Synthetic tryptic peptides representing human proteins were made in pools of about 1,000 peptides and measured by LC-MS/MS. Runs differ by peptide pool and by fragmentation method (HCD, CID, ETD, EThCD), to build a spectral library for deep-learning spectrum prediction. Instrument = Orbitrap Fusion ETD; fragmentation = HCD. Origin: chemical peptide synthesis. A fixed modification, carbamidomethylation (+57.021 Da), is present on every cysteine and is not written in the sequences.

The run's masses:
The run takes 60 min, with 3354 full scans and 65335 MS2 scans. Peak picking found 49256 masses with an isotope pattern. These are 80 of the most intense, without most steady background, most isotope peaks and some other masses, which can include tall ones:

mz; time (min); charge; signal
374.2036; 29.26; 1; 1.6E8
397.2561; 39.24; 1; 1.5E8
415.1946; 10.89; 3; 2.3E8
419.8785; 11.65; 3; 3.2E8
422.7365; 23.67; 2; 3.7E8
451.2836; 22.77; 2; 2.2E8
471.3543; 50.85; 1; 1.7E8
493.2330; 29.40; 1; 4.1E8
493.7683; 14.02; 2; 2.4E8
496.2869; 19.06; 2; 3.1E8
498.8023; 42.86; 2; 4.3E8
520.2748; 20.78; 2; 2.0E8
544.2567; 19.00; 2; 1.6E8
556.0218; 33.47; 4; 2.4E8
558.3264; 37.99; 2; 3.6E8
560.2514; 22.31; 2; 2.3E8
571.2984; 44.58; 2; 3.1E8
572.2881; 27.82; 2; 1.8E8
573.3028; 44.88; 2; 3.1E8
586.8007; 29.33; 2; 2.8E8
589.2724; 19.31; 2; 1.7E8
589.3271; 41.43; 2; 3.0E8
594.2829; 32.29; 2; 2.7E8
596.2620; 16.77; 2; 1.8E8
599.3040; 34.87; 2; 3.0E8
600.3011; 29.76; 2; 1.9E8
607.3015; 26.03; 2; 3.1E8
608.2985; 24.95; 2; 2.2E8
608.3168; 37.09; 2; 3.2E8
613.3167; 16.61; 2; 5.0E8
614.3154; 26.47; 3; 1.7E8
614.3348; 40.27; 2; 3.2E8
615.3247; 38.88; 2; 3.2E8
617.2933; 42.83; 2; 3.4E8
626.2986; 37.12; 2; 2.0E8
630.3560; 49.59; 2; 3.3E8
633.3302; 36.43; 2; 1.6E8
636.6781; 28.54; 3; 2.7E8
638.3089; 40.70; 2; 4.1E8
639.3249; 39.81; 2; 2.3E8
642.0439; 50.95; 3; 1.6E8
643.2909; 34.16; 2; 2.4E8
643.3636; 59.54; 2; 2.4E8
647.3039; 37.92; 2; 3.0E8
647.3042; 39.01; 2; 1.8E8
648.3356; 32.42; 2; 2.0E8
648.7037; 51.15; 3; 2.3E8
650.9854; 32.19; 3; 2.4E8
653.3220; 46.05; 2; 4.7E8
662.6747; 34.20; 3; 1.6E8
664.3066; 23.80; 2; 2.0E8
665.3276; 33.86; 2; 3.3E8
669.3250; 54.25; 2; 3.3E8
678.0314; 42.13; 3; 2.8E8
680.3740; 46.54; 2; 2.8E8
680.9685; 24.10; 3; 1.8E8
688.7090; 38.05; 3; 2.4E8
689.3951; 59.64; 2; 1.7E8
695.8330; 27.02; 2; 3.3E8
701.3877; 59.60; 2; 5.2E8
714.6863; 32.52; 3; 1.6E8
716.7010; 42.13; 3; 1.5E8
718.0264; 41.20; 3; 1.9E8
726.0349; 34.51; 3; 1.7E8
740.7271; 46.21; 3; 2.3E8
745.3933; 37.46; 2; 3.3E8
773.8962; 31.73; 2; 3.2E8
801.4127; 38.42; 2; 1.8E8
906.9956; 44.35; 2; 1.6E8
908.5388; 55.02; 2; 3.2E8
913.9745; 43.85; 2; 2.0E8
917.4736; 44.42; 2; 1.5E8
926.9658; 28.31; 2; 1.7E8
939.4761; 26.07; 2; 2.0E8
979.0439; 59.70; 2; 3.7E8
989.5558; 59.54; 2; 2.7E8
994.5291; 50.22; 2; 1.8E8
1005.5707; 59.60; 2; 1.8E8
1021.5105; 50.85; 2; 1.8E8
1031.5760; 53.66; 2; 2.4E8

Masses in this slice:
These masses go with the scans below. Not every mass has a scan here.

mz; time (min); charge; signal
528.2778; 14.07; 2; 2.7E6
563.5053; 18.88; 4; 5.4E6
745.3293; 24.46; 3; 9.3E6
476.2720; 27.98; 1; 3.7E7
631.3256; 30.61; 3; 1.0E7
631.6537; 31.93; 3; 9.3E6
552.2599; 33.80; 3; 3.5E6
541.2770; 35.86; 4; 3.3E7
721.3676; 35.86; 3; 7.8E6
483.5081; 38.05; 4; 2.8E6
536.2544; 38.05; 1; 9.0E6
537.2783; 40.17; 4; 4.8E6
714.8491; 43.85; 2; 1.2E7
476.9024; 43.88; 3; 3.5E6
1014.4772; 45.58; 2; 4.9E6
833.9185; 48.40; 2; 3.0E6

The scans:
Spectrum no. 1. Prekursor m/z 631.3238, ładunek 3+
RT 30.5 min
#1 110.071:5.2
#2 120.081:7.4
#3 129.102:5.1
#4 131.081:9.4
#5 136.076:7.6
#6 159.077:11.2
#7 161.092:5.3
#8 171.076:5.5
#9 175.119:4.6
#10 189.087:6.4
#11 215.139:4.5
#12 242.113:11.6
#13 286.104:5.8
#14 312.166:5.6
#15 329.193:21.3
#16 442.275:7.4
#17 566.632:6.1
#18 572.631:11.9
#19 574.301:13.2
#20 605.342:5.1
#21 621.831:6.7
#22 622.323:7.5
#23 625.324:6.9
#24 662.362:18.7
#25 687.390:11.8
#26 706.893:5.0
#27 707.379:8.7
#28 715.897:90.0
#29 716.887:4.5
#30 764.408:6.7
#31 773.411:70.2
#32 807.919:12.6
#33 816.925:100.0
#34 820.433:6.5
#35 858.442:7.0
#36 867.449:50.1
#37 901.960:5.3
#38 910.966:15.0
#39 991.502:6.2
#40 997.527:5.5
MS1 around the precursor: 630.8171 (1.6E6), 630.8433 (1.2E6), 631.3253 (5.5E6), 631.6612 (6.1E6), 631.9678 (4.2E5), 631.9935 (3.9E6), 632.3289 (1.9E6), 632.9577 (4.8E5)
Top candidate: ASTSDGILRGNGTGYLPGR, 0.99
Peak identities:
816.93 y16^2
715.90 y14^2
773.41 y15^2
867.45 y17^2
329.19 y3
662.36 y6
910.97 y18^2
574.30 y11^2
807.92 y16-18^2
687.39 y13^2
242.11 b3-18
159.08 b2
131.08 a2
707.38 y14-17^2
136.08 imm. Y
442.28 y4
858.44 y17-18^2
625.32 p-18^3
764.41 y15-18^2
820.43 y8
189.09 internal-ST
991.50 y10
312.17 y3-17
171.08 internal-ST-18
901.96 y18-18^2
161.09 internal-ST-28
605.34 y5
706.89 y14-18^2
175.12 y1

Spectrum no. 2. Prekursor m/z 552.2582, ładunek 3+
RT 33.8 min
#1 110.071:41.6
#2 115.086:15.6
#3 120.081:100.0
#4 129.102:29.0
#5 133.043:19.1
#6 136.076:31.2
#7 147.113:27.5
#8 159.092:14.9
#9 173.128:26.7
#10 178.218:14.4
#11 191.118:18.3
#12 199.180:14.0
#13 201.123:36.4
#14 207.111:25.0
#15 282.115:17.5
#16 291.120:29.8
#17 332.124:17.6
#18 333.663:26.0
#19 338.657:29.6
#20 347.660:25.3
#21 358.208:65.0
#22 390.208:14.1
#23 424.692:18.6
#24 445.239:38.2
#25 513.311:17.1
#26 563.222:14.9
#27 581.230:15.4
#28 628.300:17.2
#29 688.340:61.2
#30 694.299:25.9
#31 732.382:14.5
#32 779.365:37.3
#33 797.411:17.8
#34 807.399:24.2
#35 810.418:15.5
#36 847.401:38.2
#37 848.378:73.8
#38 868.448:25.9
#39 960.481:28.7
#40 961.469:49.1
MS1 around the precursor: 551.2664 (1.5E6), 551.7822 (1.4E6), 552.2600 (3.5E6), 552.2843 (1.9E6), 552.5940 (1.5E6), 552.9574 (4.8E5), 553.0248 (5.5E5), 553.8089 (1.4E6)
Top candidate: PDSGHSLLCGWSPGGK, 0.99
Peak identities:
848.38 y8
358.21 y4
688.34 y7
961.47 y9
110.07 imm. H
445.24 y5
779.37 y15^2
201.12 internal-SL
291.12 b6^2
338.66 b7-18^2
129.10 y1-18
147.11 y1
173.13 internal-SL-28
347.66 b7^2
807.40 b8
133.04 imm. C(cam)
424.69 y8^2
282.12 internal-SGH
581.23 b6
563.22 b6-18
159.09 imm. W

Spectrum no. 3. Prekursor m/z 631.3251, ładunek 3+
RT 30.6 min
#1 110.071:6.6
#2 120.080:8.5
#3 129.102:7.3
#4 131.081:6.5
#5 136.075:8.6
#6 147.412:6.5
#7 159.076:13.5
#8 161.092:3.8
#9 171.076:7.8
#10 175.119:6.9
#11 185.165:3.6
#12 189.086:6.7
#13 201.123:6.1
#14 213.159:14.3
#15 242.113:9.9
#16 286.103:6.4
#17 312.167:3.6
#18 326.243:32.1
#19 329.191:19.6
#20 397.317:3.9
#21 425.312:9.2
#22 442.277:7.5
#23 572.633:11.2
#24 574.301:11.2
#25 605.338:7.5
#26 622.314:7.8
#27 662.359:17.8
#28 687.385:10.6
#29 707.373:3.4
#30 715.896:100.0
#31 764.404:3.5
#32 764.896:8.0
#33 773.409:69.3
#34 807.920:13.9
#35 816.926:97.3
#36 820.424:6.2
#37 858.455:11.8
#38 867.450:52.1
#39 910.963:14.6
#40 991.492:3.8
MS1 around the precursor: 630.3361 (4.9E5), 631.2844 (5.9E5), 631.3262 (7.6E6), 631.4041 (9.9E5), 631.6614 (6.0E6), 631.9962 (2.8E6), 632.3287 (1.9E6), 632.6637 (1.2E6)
The same precursor as scan 1 and at about the same time. Shared peaks include scan 1's y10, y11^2, y13^2, y14^2, y15^2, y16^2, y17^2 and y18^2.
Top candidate: ASTSDGILRGNGTGYLPGR, 0.99
Peak identities:
715.90 y14^2
816.93 y16^2
773.41 y15^2
867.45 y17^2
329.19 y3
662.36 y6
910.96 y18^2
807.92 y16-18^2
159.08 b2
574.30 y11^2
687.39 y13^2
242.11 b3-18
136.08 imm. Y
764.90 y15-17^2
171.08 internal-ST-18
605.34 y5
442.28 y4
175.12 y1
189.09 internal-ST
131.08 a2
820.42 y8
161.09 internal-ST-28
991.49 y10
312.17 y3-17
764.40 y15-18^2

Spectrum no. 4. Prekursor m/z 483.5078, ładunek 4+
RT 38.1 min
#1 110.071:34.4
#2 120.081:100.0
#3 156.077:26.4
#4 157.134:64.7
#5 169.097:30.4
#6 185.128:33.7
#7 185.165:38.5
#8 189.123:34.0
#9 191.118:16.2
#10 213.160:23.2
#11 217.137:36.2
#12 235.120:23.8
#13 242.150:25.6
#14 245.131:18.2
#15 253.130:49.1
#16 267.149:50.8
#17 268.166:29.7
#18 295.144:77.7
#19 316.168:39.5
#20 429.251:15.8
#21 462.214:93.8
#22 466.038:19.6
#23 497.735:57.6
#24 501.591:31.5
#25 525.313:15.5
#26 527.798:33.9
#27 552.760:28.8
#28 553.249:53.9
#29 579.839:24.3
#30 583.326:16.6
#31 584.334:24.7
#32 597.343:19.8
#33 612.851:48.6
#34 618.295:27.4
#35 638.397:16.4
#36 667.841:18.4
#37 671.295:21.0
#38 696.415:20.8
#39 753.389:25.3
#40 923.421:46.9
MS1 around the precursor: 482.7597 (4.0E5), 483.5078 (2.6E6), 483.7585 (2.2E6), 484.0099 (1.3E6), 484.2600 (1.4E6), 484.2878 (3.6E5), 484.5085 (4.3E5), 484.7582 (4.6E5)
Top candidate: ALMLPAVLQAPGNHQHPH, 0.99
Peak identities:
462.21 y8^2
157.13 a2
497.74 y9^2
553.25 y10-17^2
253.13 y2
923.42 y8
316.17 b3
185.17 internal-VL-28
217.14 internal-LM-28
110.07 imm. H
185.13 b2
501.59 y14^3
169.10 internal-PA
268.17 internal-PAV
156.08 y1
242.15 internal-LQ
235.12 y2-18
213.16 internal-VL
671.30 internal-PGNHQH
696.42 b7
597.34 b6
667.84 y12^2
245.13 internal-LM
429.25 b4

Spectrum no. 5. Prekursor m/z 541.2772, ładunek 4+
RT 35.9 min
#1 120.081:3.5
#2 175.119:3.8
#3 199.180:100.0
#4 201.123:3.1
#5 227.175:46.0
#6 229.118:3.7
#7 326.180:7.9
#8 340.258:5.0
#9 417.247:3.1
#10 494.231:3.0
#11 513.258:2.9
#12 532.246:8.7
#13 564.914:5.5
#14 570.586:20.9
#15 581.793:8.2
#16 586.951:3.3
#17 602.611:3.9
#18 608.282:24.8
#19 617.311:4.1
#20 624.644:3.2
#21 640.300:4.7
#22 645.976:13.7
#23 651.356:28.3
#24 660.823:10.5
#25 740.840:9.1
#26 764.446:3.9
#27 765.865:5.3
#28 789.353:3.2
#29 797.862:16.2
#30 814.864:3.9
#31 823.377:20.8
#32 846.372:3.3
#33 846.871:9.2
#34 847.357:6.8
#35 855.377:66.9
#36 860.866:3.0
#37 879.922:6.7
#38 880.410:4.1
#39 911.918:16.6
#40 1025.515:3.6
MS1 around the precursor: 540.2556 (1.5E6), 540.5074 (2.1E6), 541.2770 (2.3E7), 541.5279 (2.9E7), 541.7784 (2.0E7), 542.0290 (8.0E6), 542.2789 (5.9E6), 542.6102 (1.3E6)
Top candidate: LLLIDNCSAHNM[Oxidation]LPHLER, 0.99
Peak identities:
199.18 a2
855.38 y14^2
227.18 b2
651.36 y5
608.28 y15^3
570.59 y14^3
823.38 y14-64^2
911.92 y15^2
797.86 y13^2
645.98 y16^3
660.82 y11^2
846.87 y14-17^2
740.84 y12^2
532.25 y13^3
581.79 y9^2
326.18 y5^2
879.92 y15-64^2
765.87 y13-64^2
340.26 b3
617.31 y10^2
880.41 y15-64^2 isotope
764.45 y6
175.12 y1
229.12 internal-ID
1025.52 y8
846.37 y14-18^2
789.35 y13-17^2
417.25 y3
201.12 internal-ID-28
494.23 y12^3
513.26 y8^2

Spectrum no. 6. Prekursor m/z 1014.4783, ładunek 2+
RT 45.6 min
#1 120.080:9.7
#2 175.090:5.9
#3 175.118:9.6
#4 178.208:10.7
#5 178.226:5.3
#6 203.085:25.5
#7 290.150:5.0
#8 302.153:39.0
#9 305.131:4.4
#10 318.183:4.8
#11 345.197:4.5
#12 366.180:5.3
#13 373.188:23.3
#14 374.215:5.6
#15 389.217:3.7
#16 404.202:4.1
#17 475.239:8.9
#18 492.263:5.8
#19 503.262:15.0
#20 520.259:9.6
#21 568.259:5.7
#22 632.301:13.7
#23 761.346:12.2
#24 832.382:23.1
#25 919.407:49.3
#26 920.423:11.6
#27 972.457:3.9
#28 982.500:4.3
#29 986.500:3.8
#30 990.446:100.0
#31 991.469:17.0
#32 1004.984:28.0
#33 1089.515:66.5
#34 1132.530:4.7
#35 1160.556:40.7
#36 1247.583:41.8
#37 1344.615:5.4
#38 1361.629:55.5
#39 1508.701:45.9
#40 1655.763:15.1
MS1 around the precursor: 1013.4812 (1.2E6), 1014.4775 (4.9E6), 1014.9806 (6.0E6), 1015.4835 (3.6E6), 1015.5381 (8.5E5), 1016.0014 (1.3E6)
Top candidate: AMVAFFNSAVASAEEEQAR, 0.99
Peak identities:
990.45 y9
1089.52 y10
1361.63 y13
919.41 y8
1508.70 y14
1247.58 y12
1160.56 y11
302.15 b3
203.09 b2
373.19 b4
832.38 y7
1655.76 y15
503.26 y4
632.30 y5
761.35 y6
920.42 y8 isotope
120.08 imm. F
175.12 y1
520.26 b5
175.09 a2
492.26 a5
374.22 y3
1344.62 y13-17
366.18 internal-AFF
318.18 internal-VAF
345.20 a4

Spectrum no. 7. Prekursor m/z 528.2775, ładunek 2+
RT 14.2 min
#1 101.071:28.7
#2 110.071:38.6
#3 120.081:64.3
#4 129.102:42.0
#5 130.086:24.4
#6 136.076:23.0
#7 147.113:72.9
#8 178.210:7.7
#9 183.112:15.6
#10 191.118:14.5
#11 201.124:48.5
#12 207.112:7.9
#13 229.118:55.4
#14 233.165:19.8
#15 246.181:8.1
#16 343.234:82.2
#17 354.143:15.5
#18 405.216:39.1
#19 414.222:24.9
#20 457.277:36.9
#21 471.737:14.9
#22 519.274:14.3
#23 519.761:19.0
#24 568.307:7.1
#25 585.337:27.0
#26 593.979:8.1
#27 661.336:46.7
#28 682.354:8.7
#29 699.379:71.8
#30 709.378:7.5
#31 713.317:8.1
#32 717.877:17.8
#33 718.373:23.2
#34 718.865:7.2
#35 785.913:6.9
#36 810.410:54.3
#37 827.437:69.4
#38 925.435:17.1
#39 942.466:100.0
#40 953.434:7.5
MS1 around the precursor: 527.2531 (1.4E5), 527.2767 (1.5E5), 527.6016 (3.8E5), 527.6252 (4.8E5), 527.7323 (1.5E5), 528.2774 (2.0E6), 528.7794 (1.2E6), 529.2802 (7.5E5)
Top candidate: LDQNQNPVK, 0.99
Peak identities:
942.47 y8
343.23 y3
147.11 y1
699.38 y6
827.44 y7
229.12 b2
810.41 y7-17
201.12 a2
129.10 y1-18
457.28 y4
101.07 imm. Q
585.34 y5
414.22 y7^2
130.09 y1-17
519.76 p-17^2
925.44 y8-17
471.74 y8^2
519.27 p-18^2
682.35 y6-17
713.32 b6
246.18 y2
568.31 y5-17

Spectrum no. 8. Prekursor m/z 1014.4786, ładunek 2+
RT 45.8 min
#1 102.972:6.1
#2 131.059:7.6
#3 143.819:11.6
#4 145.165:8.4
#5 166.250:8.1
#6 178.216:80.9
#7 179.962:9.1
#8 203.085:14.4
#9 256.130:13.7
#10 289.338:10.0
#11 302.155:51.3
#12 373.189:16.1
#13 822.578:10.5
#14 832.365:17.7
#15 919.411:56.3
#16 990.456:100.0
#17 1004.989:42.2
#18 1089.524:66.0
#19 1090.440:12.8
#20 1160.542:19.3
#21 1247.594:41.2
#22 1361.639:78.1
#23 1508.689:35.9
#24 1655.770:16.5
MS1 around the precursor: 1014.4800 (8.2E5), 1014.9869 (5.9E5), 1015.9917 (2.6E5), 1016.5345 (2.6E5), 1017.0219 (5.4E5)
The same precursor as scan 6 and at about the same time. Shared peaks include scan 6's y8, y9, y10, y11, y12, y13, y14 and y15.
Top candidate: AMVAFFNSAVASAEEEQAR, 0.99
Peak identities:
990.46 y9
1361.64 y13
1089.52 y10
919.41 y8
302.16 b3
1247.59 y12
1508.69 y14
1160.54 y11
832.37 y7
1655.77 y15
373.19 b4
203.09 b2

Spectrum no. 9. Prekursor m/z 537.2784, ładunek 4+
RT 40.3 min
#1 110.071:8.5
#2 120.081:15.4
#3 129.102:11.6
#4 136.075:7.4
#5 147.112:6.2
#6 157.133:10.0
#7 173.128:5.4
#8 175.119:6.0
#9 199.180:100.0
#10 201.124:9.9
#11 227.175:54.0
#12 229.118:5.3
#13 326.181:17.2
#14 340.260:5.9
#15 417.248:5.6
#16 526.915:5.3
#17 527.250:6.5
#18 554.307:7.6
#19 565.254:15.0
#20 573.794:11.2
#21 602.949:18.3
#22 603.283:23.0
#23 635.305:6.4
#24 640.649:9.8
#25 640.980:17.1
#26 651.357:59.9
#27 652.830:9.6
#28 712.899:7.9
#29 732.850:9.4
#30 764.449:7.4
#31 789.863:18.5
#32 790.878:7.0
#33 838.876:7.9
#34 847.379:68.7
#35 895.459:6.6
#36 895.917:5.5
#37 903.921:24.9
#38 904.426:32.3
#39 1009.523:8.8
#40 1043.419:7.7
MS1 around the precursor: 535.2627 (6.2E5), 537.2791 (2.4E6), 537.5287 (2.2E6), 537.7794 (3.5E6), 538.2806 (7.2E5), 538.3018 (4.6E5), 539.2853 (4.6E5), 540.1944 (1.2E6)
Against scan 5, the neutral mass is about 16.00 Da lighter. Shared peaks include that scan's b2, b3, y1, y3, y5, y5^2 and y6. Shifted by that mass, divided by the ion's charge: scan 5's y8 to 1009.52, y9^2 to 573.79, y11^2 to 652.83, y12^2 to 732.85, y13^2 to 789.86.
Top candidate: LLLIDNCSAHNMLPHLER, 0.99
Peak identities:
199.18 a2
847.38 y14^2
651.36 y5
227.18 b2
904.43 y15^2 isotope
903.92 y15^2
603.28 y15^3 isotope
789.86 y13^2
602.95 y15^3
326.18 y5^2
640.98 y16^3 isotope
565.25 y14^3
573.79 y9^2
201.12 internal-ID-28
640.65 y16^3
652.83 y11^2
732.85 y12^2
1009.52 y8
110.07 imm. H
838.88 y14-17^2
554.31 y4
764.45 y6
527.25 y13^3 isotope
175.12 y1
340.26 b3
417.25 y3
229.12 internal-ID
526.92 y13^3

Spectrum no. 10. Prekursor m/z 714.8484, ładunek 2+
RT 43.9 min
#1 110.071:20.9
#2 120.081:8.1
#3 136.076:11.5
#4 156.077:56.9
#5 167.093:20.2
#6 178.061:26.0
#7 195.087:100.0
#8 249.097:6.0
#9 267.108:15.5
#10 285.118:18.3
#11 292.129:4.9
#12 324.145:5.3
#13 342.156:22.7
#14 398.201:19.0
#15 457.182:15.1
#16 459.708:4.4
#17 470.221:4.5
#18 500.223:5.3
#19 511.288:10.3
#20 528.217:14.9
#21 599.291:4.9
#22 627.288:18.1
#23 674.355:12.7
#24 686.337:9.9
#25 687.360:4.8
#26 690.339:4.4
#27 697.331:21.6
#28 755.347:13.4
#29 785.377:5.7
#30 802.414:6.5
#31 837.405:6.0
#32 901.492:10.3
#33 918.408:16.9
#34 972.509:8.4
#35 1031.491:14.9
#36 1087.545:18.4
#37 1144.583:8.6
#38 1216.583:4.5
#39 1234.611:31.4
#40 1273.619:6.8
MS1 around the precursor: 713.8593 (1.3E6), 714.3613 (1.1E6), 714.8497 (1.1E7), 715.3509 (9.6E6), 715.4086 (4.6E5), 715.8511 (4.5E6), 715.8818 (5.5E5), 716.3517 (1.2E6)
Top candidate: GHFDAVQYLLEH, 0.99
Peak identities:
195.09 b2
156.08 y1
1234.61 y10
342.16 b3
110.07 imm. H
167.09 a2
398.20 y3
1087.55 y9
285.12 y2
627.29 b6
918.41 b8
267.11 y2-18
457.18 b4
1031.49 b9
528.22 b5
755.35 b7
674.36 y5
136.08 imm. Y
511.29 y4
686.34 y11^2
1144.58 b10
972.51 y8
120.08 imm. F
1273.62 b11
802.41 y6
785.38 y6-17
324.15 b3-18
500.22 a5
599.29 a6
292.13 internal-QY
1216.58 y10-18
459.71 b8^2

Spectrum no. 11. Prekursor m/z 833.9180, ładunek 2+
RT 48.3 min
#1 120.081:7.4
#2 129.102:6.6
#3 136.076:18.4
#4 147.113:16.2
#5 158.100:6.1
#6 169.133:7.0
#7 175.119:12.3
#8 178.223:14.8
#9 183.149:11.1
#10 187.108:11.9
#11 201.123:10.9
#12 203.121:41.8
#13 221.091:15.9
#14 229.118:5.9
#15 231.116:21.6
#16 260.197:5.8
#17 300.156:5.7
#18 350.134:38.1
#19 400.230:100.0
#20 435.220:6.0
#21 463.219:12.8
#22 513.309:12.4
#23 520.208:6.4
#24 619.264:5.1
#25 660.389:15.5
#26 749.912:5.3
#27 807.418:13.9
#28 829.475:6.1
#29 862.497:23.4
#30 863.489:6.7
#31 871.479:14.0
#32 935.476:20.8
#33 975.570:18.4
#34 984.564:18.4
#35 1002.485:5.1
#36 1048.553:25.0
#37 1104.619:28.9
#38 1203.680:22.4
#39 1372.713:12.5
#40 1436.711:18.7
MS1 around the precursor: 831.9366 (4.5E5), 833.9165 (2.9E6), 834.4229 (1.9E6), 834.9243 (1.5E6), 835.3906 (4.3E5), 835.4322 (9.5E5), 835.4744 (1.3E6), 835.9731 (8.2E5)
Top candidate: MVSSDVLQM[Oxidation]FLPQR, 0.99
Peak identities:
400.23 y3
203.12 a2
1048.55 y8
231.12 b2
935.48 y7
1436.71 y12
984.56 y8-64
660.39 y5
871.48 y7-64
807.42 y6
1372.71 y12-64
513.31 y4
175.12 y1
187.11 internal-VS
120.08 imm. F
520.21 b5
619.26 b6

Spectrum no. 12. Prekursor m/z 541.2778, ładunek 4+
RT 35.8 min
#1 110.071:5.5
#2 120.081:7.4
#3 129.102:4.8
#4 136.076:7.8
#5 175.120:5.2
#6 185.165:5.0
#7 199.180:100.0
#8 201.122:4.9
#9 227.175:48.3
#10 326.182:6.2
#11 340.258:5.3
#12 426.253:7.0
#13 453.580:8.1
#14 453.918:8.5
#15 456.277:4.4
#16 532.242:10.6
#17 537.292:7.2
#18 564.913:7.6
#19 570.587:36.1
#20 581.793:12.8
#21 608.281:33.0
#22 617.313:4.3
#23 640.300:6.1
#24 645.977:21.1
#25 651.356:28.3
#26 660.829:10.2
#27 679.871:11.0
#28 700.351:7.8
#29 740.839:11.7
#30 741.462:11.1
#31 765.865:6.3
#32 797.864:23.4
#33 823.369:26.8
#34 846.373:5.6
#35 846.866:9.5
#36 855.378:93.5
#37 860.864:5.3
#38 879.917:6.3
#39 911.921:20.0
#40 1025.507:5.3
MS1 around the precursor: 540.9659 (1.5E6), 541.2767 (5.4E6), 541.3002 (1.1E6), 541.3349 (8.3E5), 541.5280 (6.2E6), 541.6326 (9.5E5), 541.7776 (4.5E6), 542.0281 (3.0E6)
The same precursor as scan 5 and at about the same time. The peaks in common include that scan's y12^2, y13^2, y13^3, y14^2, y14^3, y15^2, y15^3 and y16^3.
Top candidate: LLLIDNCSAHNM[Oxidation]LPHLER, 0.99
Peak identities:
199.18 a2
855.38 y14^2
227.18 b2
570.59 y14^3
608.28 y15^3
651.36 y5
823.37 y14-64^2
797.86 y13^2
645.98 y16^3
911.92 y15^2
581.79 y9^2
740.84 y12^2
532.24 y13^3
660.83 y11^2
846.87 y14-17^2
765.87 y13-64^2
879.92 y15-64^2
326.18 y5^2
846.37 y14-18^2
110.07 imm. H
340.26 b3
175.12 y1
617.31 y10^2

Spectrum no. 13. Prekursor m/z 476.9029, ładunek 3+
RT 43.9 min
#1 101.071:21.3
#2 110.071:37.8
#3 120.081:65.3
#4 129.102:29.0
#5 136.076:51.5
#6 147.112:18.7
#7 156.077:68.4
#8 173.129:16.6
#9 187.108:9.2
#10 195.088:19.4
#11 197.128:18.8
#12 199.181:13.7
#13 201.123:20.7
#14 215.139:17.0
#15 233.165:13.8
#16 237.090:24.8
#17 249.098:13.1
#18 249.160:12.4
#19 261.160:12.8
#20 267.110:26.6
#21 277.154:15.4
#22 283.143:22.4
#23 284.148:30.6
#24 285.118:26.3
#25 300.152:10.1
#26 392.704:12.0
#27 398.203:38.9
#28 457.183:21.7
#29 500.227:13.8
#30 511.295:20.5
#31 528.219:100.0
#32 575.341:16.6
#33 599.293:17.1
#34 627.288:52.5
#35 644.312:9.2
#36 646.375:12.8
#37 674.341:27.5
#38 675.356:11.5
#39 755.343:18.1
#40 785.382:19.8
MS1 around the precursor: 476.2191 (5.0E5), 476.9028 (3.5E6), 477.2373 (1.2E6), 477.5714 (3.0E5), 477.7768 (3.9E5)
The same neutral mass as scan 10, in a different charge state and at about the same time. Recurring here: that scan's b2, b4, b5, b6, b7, y1, y2 and y3.
Top candidate: GHFDAVQYLLEH, 0.99
Peak identities:
528.22 b5
156.08 y1
120.08 imm. F
627.29 b6
136.08 imm. Y
398.20 y3
110.07 imm. H
267.11 y2-18
285.12 y2
457.18 b4
101.07 imm. Q
785.38 y6-17
195.09 b2
755.34 b7
599.29 a6
277.15 internal-YL
500.23 a5
249.16 internal-YL-28
392.70 y6-18^2

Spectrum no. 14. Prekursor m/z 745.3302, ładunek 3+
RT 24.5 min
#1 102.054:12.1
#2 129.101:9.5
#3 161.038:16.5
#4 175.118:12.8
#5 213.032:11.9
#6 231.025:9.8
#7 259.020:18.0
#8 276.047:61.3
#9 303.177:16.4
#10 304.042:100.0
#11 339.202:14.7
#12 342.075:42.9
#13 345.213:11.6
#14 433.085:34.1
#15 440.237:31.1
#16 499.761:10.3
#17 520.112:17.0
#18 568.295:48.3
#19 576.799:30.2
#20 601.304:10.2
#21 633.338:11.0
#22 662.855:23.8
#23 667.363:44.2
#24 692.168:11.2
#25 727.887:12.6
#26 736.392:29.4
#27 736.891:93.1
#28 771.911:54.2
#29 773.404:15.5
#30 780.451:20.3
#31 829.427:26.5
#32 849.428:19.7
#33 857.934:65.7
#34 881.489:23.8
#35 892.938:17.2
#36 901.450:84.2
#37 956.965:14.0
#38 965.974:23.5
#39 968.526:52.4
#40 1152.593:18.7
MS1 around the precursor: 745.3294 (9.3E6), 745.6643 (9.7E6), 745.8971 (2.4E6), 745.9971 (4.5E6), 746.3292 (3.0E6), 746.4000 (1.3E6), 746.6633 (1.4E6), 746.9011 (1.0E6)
Top candidate: unassigned

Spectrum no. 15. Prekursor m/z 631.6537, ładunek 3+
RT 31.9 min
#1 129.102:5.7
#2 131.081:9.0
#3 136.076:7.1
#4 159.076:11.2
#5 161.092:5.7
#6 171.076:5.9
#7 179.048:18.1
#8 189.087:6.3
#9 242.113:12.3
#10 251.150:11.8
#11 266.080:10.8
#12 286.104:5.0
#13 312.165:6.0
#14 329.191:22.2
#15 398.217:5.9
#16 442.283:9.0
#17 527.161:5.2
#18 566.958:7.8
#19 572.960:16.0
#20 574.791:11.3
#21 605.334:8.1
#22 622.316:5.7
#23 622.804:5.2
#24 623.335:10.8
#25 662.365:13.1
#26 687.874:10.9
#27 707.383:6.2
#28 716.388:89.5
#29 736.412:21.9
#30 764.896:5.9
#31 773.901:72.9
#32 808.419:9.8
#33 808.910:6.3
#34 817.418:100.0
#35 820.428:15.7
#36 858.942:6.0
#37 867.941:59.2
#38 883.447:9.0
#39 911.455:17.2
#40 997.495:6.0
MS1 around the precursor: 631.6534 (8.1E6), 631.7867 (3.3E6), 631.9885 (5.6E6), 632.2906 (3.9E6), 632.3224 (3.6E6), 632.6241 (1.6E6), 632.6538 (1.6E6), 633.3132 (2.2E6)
Against scan 3, the neutral mass is about 0.99 Da heavier. Shared peaks include scan 3's b2, y3, y5, y6 and y8. Shifted by that mass, divided by the ion's charge: scan 3's y11^2 to 574.79, y13^2 to 687.87, y14^2 to 716.39, y15^2 to 773.90, y16^2 to 817.42.
Top candidate: ASTSDGILRGN[Deamidated]GTGYLPGR, 0.95
Peak identities:
817.42 y16^2
716.39 y14^2
773.90 y15^2
867.94 y17^2
329.19 y3
911.46 y18^2
820.43 y8
662.37 y6
242.11 b3-18
574.79 y11^2
159.08 b2
687.87 y13^2
808.42 y16-18^2
131.08 a2
605.33 y5
136.08 imm. Y
808.91 y16-17^2
189.09 internal-ST
707.38 y14-18^2
858.94 y17-18^2
312.17 y3-17
171.08 internal-ST-18
764.90 y15-18^2
161.09 internal-ST-28

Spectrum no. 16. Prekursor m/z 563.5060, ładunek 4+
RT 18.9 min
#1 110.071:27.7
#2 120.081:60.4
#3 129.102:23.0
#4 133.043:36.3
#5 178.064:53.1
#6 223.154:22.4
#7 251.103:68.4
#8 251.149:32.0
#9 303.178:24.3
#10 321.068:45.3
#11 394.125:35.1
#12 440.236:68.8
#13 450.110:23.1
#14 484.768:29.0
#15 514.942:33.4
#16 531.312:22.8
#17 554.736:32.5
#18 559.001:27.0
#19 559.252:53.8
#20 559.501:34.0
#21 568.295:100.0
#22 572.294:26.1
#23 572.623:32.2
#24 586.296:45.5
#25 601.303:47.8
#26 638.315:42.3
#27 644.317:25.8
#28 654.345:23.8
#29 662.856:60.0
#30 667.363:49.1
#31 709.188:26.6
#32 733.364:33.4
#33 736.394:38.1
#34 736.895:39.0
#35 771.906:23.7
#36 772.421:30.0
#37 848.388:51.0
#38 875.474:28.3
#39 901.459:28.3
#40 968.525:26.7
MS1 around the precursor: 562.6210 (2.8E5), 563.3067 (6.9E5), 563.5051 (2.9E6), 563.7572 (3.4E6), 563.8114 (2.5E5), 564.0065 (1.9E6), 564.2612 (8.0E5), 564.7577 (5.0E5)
Top candidate: CCESGDAFNNKSTLVQHQR, 0.99
Peak identities:
568.30 y4
440.24 y3
120.08 imm. F
662.86 y11^2
559.25 p-17^4
667.36 y5
601.30 y16^3
321.07 b2
736.90 y12^2 isotope
736.39 y12^2
133.04 a1
559.50 p-17^4 isotope
514.94 y13^3
572.62 y15^3 isotope
484.77 y8^2
110.07 imm. H
559.00 p-18^4
968.53 y8
709.19 b6
572.29 y15^3
644.32 y17^3
303.18 y2
654.35 y11-17^2
771.91 y13^2
450.11 b3

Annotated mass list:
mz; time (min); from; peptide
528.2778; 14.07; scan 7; LDQNQNPVK
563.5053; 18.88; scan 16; CCESGDAFNNKSTLVQHQR
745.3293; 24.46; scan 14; unlabelled
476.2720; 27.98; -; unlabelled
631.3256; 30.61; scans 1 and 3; ASTSDGILRGNGTGYLPGR
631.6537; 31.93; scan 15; ASTSDGILRGN[Deamidated]GTGYLPGR
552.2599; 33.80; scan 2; PDSGHSLLCGWSPGGK
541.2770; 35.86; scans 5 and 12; LLLIDNCSAHNM[Oxidation]LPHLER
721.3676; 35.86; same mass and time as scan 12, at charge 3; LLLIDNCSAHNM[Oxidation]LPHLER
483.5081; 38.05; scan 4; ALMLPAVLQAPGNHQHPH
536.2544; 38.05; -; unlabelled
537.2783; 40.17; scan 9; LLLIDNCSAHNMLPHLER
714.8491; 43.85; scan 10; GHFDAVQYLLEH
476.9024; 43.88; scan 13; GHFDAVQYLLEH
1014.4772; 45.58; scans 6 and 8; AMVAFFNSAVASAEEEQAR
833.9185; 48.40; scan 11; MVSSDVLQM[Oxidation]FLPQR